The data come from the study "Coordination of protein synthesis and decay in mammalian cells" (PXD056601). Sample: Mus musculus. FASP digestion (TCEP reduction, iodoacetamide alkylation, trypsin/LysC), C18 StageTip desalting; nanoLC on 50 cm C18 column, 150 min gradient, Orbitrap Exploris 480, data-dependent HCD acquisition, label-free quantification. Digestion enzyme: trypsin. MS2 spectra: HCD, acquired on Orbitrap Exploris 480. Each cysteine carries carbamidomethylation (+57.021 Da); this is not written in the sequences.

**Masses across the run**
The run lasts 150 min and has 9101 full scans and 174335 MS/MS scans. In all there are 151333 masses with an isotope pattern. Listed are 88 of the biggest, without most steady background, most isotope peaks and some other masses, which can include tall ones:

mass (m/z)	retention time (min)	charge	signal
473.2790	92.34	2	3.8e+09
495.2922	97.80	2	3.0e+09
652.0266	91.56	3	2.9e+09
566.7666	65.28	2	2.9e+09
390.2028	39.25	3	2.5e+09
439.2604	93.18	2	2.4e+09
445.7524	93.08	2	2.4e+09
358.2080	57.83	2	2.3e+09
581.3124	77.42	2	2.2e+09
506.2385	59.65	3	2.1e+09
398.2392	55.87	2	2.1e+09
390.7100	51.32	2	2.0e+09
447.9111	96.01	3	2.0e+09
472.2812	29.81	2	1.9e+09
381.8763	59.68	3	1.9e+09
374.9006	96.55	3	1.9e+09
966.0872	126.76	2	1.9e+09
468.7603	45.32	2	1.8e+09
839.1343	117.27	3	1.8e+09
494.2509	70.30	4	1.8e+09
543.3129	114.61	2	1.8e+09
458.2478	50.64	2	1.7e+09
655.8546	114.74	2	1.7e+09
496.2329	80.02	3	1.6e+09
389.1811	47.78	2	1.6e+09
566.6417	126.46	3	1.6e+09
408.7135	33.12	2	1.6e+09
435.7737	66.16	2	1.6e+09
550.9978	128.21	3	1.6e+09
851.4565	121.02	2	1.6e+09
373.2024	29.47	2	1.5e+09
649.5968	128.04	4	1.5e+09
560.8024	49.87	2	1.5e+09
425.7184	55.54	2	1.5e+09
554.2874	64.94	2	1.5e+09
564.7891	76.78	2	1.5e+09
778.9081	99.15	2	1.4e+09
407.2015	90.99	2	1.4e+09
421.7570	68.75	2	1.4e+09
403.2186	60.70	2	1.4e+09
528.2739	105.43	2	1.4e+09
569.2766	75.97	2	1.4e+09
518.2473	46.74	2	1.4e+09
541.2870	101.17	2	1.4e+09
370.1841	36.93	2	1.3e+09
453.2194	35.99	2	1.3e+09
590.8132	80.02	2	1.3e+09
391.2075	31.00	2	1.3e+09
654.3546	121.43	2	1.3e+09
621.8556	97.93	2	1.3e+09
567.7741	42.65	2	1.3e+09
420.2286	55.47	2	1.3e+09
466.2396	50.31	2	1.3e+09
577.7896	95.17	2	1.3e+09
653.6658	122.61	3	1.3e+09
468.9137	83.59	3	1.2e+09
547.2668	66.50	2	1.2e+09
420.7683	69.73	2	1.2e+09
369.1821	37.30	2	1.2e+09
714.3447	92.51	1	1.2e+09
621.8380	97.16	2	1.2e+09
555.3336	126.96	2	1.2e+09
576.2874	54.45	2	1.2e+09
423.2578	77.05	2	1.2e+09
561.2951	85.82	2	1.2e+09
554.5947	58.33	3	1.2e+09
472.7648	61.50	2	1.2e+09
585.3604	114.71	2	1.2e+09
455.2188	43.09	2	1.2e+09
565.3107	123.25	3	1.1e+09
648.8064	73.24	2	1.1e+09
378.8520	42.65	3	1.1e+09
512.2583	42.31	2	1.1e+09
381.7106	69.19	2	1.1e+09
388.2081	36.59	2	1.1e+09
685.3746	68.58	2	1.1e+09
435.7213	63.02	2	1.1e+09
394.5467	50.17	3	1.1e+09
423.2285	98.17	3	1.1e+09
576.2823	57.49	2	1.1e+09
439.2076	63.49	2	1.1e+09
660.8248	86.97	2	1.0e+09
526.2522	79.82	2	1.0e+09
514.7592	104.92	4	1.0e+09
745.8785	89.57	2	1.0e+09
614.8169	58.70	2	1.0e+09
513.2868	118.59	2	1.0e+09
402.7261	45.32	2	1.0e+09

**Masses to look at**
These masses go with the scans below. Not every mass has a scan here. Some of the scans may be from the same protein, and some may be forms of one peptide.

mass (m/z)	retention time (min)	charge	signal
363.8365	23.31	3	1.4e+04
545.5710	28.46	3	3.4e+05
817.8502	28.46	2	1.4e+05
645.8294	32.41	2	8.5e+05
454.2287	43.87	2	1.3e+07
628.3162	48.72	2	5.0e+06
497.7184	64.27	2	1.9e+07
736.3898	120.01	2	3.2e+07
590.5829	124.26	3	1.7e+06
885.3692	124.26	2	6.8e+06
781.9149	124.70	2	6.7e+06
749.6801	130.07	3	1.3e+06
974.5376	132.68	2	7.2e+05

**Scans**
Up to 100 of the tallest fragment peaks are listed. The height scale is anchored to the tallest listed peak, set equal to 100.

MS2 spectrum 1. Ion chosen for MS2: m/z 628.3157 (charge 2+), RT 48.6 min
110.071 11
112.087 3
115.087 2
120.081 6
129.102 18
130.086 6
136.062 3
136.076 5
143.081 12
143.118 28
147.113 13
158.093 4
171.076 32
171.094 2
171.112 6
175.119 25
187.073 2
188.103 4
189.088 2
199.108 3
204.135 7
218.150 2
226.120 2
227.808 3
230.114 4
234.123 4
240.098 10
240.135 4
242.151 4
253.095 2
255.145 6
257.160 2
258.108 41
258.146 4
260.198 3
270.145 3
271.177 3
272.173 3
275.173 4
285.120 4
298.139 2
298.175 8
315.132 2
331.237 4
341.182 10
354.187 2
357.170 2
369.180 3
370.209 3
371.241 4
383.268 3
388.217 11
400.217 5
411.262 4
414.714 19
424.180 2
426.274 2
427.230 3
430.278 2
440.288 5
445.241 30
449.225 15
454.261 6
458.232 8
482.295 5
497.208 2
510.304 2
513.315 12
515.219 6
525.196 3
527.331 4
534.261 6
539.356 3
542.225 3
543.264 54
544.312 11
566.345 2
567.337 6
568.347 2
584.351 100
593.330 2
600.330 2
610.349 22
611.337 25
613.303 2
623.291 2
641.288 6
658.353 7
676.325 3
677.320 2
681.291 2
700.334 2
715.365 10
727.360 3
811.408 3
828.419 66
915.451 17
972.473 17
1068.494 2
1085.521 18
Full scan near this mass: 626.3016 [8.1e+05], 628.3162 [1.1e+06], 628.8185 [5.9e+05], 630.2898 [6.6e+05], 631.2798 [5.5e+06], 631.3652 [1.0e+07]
Proposed peptide: unknown

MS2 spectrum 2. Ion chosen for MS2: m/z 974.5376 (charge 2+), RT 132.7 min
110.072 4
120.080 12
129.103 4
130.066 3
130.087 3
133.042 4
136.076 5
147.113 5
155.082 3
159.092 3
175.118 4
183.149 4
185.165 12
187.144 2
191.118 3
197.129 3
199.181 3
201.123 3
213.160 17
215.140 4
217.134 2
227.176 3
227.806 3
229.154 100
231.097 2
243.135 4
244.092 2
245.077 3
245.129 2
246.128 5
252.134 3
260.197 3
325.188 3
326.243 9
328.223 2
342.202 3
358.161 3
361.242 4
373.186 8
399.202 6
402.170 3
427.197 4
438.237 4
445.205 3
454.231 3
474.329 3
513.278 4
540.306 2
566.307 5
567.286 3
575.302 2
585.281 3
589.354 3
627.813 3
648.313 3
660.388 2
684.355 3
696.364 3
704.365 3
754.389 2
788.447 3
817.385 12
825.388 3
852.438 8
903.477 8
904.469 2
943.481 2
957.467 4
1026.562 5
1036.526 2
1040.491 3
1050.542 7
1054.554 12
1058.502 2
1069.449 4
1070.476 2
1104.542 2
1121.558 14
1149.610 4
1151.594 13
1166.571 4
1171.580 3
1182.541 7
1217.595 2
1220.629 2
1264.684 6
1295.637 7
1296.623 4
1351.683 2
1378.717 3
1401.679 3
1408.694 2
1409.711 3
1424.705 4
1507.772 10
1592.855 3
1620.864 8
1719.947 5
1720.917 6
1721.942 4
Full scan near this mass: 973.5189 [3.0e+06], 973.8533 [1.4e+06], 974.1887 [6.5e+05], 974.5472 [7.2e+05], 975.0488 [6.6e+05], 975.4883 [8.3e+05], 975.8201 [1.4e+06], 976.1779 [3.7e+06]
Proposed peptide: no peptide assigned
Some peaks fit a peptide that may have been co-isolated: EPAFPFQPGSITEVCITFDQADLTIK [z=3] - 147.113 [y1], 260.197 [y2], 361.242 [y3], 445.205 [b4], 474.329 [y4], 589.354 [y5], 788.447 [y7], 817.385 [b7], 903.477 [y8], 1050.542 [y9], 1151.594 [y10], 1171.580 [b11], 1264.684 [y11], 1424.705 [y12]

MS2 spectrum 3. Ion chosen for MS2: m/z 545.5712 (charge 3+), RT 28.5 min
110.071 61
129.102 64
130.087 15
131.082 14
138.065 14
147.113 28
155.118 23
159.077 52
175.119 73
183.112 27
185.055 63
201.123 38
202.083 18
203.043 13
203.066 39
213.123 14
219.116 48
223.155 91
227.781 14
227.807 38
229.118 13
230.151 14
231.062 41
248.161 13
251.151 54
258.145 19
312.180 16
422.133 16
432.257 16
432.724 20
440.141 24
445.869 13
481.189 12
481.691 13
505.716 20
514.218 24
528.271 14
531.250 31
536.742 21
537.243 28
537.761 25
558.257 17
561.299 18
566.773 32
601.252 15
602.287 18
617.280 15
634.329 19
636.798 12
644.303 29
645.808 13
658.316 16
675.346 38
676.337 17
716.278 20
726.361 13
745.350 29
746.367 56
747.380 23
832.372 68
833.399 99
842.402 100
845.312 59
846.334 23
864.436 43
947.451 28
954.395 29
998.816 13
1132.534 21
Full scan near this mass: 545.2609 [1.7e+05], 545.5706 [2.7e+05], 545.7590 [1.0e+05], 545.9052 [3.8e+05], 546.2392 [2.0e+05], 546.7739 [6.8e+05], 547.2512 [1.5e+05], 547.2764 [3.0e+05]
Proposed peptide: DDNSAANNSANEKER - firm, 99%
Marked peaks: 833.399 [y7], 175.119 [y1], 746.367 [y6], 231.062 [b2], 203.066 [a2], 675.346 [y5], 566.773 [y10^2+], 531.250 [y9^2+], 947.451 [y8], 1132.534 [y10], 602.287 [y11^2+], 561.299 [y4], 558.257 [y10-NH3^2+], 658.316 [y5-NH3], 432.257 [y3], 645.808 [y12^2+], 636.798 [y12-H2O^2+]

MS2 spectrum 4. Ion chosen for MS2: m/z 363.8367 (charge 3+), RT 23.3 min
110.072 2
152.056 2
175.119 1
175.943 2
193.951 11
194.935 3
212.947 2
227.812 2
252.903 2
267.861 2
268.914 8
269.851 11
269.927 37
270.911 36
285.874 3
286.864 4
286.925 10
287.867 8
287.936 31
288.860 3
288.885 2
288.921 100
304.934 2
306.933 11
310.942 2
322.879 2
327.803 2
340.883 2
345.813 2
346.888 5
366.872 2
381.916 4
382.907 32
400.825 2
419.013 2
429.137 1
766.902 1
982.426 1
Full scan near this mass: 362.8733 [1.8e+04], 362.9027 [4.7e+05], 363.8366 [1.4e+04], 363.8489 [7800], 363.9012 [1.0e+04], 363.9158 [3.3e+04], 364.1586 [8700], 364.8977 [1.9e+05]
Proposed peptide: unidentified

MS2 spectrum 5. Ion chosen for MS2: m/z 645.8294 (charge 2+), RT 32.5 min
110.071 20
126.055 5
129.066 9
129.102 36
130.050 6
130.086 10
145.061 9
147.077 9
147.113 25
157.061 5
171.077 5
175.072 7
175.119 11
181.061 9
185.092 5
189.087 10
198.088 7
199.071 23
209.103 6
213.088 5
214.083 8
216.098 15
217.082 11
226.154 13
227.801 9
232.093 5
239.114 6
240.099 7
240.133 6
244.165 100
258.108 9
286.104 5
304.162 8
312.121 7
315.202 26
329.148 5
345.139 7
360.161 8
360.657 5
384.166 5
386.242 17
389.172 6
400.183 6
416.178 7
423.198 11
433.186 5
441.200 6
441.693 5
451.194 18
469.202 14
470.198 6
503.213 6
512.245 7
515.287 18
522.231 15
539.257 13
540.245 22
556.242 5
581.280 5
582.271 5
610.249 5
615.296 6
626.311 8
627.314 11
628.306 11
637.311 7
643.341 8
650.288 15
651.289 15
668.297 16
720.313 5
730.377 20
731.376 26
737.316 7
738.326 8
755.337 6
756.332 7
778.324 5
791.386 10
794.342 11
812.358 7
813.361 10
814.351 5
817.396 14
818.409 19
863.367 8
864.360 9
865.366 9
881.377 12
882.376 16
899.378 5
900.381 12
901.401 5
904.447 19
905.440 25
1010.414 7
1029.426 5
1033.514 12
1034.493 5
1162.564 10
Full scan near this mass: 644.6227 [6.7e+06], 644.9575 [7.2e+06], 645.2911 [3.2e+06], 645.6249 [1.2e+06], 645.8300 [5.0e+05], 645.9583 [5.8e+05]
Proposed peptide: KEELTKEEER - good, 90%
Marked peaks: 1033.514 [y8], 175.119 [y1], 791.386 [y6], 1162.564 [y9], 304.162 [y2], 416.178 [y3-NH3], 637.311 [parent-NH3^2+], 240.133 [b2-H2O]

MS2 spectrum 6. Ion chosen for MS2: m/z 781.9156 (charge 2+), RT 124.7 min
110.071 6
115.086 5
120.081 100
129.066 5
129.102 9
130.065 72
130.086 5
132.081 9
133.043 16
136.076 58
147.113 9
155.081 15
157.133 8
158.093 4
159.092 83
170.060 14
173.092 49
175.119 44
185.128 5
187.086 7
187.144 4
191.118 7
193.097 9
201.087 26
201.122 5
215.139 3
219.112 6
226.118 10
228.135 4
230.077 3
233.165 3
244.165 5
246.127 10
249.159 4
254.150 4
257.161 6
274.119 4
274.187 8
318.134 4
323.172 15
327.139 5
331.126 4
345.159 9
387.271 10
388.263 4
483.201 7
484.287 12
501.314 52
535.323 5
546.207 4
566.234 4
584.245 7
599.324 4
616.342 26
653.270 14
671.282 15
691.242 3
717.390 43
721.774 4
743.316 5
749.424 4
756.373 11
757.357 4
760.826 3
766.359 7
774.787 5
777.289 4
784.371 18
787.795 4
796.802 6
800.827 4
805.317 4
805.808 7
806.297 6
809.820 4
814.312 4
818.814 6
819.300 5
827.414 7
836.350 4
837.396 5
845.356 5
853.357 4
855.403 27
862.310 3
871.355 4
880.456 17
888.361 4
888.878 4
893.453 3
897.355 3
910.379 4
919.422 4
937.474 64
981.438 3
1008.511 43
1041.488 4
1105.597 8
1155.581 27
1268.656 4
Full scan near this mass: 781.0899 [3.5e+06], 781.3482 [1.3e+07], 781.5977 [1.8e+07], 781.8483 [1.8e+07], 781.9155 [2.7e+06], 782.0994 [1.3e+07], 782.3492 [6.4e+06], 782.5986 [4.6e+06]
Proposed peptide: ALCIDQLDVFLQK - good, 90%
Marked peaks: 120.081 [imm. F], 133.043 [imm. C(cam)], 129.102 [y1-H2O], 345.159 [b3], 147.113 [y1], 157.133 [a2], 1105.597 [y9], 257.161 [y2-H2O], 130.086 [y1-NH3], 185.128 [b2], 535.323 [y4], 749.424 [y6]

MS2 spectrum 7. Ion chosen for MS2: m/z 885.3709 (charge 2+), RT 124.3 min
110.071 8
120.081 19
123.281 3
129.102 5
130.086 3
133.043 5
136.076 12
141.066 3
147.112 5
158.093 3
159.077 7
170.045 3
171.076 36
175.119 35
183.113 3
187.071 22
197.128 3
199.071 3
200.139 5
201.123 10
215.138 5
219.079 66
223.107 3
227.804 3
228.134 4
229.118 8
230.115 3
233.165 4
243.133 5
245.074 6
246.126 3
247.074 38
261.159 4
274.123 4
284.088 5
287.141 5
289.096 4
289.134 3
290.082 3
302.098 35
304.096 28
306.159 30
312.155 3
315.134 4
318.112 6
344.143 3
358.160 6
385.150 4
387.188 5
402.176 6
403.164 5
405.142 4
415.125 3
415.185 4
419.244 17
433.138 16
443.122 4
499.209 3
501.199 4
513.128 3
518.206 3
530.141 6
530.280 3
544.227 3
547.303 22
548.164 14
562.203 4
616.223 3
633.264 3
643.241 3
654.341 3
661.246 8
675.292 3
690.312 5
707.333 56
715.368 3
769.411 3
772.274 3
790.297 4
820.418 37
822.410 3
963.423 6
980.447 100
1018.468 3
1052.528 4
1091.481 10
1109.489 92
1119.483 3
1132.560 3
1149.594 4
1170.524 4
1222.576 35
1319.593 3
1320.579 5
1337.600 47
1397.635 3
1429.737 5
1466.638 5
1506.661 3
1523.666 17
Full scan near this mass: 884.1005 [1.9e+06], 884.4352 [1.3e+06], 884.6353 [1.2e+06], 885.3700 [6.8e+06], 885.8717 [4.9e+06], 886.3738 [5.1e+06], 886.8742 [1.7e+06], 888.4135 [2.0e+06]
Proposed peptide: DMGEDLECLCQIMR - firm, 99%
Marked peaks: 980.447 [y7], 1109.489 [y8], 219.079 [a2], 707.333 [y5], 1337.600 [y10], 247.074 [b2], 820.418 [y6], 175.119 [y1], 1222.576 [y9], 302.098 [internal GED], 306.159 [y2], 304.096 [b3], 547.303 [y4], 187.071 [internal GE], 419.244 [y3], 1523.666 [y12], 433.138 [b4], 548.164 [b5], 1091.481 [y8-H2O], 201.123 [internal DL-CO], 229.118 [internal DL], 661.246 [b6], 159.077 [internal GE-CO], 963.423 [y7-NH3], 318.112 [internal MGE], 358.160 [internal EDL], 1466.638 [y11], 690.312 [y5-NH3], 284.088 [internal GED-H2O], 243.133 [internal LE], 1320.579 [y10-NH3], 215.138 [internal LE-CO], 133.043 [imm. C(cam)], 403.164 [internal LEC], 790.297 [b7], 415.185 [internal GEDL], 289.096 [internal CQ], 274.123 [internal CL], 405.142 [a4], 289.134 [y2-NH3], 772.274 [b7-H2O], 246.126 [internal CL-CO], 643.241 [b6-H2O], 158.093 [y1-NH3], 530.280 [y4-NH3], 1319.593 [y10-H2O], 290.082 [internal EC], 415.125 [b4-H2O]

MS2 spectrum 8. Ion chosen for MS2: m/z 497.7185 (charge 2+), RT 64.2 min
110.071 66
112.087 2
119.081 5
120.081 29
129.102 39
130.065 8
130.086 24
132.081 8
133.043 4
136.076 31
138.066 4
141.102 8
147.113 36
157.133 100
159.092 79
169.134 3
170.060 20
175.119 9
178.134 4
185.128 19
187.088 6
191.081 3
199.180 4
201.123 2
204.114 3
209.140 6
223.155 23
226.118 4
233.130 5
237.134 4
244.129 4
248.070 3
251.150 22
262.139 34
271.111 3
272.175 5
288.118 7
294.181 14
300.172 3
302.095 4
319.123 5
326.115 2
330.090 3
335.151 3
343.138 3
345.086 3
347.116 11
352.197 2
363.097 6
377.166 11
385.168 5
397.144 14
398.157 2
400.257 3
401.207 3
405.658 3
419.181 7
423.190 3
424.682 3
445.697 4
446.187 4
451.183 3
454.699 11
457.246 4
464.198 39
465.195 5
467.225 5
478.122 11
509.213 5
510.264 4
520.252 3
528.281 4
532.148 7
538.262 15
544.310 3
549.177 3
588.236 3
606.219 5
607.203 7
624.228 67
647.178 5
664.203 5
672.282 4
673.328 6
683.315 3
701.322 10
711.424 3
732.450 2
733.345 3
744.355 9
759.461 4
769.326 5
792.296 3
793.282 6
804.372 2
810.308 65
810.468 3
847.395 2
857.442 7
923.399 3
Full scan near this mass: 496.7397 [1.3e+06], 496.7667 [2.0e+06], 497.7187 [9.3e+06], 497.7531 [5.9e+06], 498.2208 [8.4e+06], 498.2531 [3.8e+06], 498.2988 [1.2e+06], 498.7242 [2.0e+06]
Proposed peptide: ALWCSDDK - firm, 99%
Marked peaks: 157.133 [a2], 159.092 [imm. W], 624.228 [y5], 810.308 [y6], 129.102 [y1-H2O], 464.198 [y4], 147.113 [y1], 262.139 [y2], 130.086 [y1-NH3], 185.128 [b2], 397.144 [y6-NH3^2+], 377.166 [y3], 347.116 [internal WC], 478.122 [internal CSDD], 607.203 [y5-NH3], 363.097 [internal CSD], 793.282 [y6-NH3], 606.219 [y5-H2O], 319.123 [internal WC-CO], 272.175 [internal LW-CO], 446.187 [y4-H2O], 133.043 [imm. C(cam)], 244.129 [y2-H2O], 923.399 [y7], 549.177 [internal WCSD], 300.172 [internal LW], 248.070 [internal CS], 345.086 [internal CSD-H2O], 792.296 [y6-H2O], 405.658 [y6^2+]
Probably co-isolated: HLTDAYFK [z=2] - 251.150 [b2], 294.181 [y2], 352.197 [b3], 457.246 [y3], 467.225 [b4], 528.281 [y4], 538.262 [b5], 701.322 [b6], 744.355 [y6], 857.442 [y7]

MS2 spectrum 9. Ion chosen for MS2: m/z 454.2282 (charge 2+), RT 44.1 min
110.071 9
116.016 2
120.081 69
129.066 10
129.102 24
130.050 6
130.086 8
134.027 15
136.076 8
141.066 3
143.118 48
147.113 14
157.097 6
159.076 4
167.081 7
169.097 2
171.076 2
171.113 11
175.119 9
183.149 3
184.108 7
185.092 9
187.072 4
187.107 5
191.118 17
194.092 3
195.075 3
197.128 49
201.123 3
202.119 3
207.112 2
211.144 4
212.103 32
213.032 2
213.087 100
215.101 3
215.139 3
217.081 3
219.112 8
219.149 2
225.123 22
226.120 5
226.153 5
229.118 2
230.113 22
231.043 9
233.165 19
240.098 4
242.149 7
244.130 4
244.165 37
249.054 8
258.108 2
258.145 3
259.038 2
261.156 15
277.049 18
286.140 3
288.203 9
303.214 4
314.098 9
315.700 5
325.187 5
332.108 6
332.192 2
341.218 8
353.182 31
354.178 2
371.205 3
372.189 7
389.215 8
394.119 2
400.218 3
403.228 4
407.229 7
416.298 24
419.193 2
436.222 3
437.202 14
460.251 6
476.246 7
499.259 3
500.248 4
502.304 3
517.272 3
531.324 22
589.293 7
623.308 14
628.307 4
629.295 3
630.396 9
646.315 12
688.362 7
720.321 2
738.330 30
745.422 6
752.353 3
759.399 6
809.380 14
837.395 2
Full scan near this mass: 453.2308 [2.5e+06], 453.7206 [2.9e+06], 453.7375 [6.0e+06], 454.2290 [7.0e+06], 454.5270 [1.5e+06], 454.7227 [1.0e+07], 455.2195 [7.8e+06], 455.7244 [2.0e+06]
Proposed peptide: QIFQEDK - good, 90%
Marked peaks: 120.081 [imm. F], 129.102 [y1-H2O], 225.123 [b2-NH3], 147.113 [y1], 646.315 [b5], 389.215 [b3], 130.086 [y1-NH3], 372.189 [b3-NH3], 242.149 [b2], 628.307 [b5-H2O], 500.248 [b4-NH3], 244.130 [y2-H2O], 371.205 [b3-H2O], 499.259 [b4-H2O], 629.295 [b5-NH3], 517.272 [b4]
Probably co-isolated: VGEFSGANK [z=2] - 157.097 [b2], 261.156 [y2], 286.140 [b3], 332.192 [y3], 476.246 [y5], 623.308 [y6], 752.353 [y7]

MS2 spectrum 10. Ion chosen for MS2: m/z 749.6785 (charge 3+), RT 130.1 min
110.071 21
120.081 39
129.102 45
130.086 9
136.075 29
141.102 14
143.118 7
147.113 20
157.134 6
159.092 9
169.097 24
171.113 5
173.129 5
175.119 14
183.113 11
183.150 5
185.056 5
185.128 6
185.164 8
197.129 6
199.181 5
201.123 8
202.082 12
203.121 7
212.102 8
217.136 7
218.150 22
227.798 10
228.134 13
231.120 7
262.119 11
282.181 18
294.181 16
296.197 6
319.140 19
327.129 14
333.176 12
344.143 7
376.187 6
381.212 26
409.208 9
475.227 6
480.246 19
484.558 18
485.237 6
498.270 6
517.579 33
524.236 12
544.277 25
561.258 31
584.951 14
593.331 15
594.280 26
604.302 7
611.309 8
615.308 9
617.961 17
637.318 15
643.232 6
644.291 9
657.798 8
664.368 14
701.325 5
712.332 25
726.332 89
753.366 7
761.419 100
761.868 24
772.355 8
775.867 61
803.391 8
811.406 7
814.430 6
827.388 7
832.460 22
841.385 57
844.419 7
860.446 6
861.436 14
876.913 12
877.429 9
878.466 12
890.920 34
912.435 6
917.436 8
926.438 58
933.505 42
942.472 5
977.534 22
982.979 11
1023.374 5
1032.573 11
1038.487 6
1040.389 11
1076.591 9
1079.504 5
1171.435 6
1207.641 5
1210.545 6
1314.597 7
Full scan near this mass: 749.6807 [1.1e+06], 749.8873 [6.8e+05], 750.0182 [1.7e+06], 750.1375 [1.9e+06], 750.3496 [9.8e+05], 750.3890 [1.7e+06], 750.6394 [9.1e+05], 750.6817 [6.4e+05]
Proposed peptide: NSDPNDPNGEMVVQLLDDFK - firm, 99%
Marked peaks: 129.102 [y1-H2O], 120.081 [imm. F], 977.534 [y8], 147.113 [y1], 294.181 [y2], 637.318 [y5], 861.436 [y7-NH3], 878.466 [y7], 524.236 [y4], 202.082 [b2], 1040.389 [b10], 130.086 [y1-NH3], 1076.591 [y9], 409.208 [y3], 917.436 [y16^2+], 643.232 [b6], 860.446 [y7-H2O], 1171.435 [b11], 1023.374 [b10-NH3], 1207.641 [y10], 185.056 [b2-NH3]
Probably co-isolated: DDLKGDLSGHFEHVMVALVTAPALFDAK [z=4] - 218.150 [y2], 333.176 [y3], 344.143 [b3], 480.246 [y4], 593.331 [y5], 644.291 [b6], 664.368 [y6], 761.419 [y7], 832.460 [y8], 933.505 [y9], 1032.573 [y10], 1038.487 [b10], 1314.597 [b12]

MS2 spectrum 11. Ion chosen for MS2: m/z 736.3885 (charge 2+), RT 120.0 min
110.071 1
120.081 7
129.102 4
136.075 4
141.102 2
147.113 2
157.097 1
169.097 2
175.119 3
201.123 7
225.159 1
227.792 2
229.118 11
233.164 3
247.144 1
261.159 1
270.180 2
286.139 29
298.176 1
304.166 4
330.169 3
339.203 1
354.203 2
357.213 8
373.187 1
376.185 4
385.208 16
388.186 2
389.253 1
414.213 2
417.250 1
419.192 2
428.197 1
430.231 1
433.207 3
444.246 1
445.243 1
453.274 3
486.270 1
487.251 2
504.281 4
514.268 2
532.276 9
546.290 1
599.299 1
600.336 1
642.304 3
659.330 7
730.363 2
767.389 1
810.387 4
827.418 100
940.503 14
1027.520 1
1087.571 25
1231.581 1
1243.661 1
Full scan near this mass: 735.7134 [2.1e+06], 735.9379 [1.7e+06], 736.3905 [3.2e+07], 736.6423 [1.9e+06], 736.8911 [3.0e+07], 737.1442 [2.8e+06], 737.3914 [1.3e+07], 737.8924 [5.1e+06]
Proposed peptide: DLGVFIPAPMAQGR - firm, 99%
Marked peaks: 827.418 [y8], 286.139 [b3], 1087.571 [y10], 385.208 [b4], 940.503 [y9], 229.118 [b2], 532.276 [b5], 357.213 [a4], 120.081 [imm. F], 201.123 [a2], 659.330 [y6], 129.102 [internal GV-CO], 504.281 [a5], 810.387 [y8-NH3], 304.166 [internal GVF], 642.304 [y6-NH3], 233.164 [internal FI-CO], 175.119 [y1], 414.213 [y8^2+], 730.363 [y7], 270.180 [internal LGV], 141.102 [internal PA-CO], 169.097 [internal PA], 514.268 [b5-H2O], 261.159 [internal FI], 1243.661 [y12], 417.250 [internal LGVF], 247.144 [internal VF], 157.097 [internal GV], 428.197 [internal PMAQ]

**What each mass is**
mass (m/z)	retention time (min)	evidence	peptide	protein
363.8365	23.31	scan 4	unknown	-
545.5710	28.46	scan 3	DDNSAANNSANEKER	Eif4g2
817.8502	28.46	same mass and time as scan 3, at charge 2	DDNSAANNSANEKER	Eif4g2
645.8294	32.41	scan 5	KEELTKEEER	Rbm26
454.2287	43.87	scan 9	QIFQEDK	Fhod1
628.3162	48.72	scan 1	unknown	-
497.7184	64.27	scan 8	ALWCSDDK	Strap
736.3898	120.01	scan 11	DLGVFIPAPMAQGR	Eif4g2
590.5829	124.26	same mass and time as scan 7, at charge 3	DMGEDLECLCQIMR	Eif4g2
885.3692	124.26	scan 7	DMGEDLECLCQIMR	Eif4g2
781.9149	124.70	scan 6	ALCIDQLDVFLQK	Rbm26
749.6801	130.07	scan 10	NSDPNDPNGEMVVQLLDDFK	Srpk1
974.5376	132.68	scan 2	unknown	-

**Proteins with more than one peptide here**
- Scans 3, 7 and 11: 3 peptides of Eukaryotic translation initiation factor 4 gamma 2 (Eif4g2, Q62448). These scans cover residues 59-73, 246-259 and 333-346 of its 906 residues.
- Scans 5 and 6: 2 peptides of RNA-binding protein 26 (Rbm26, Q6NZN0). These scans cover residues 51-63 and 107-116 of its 1012 residues.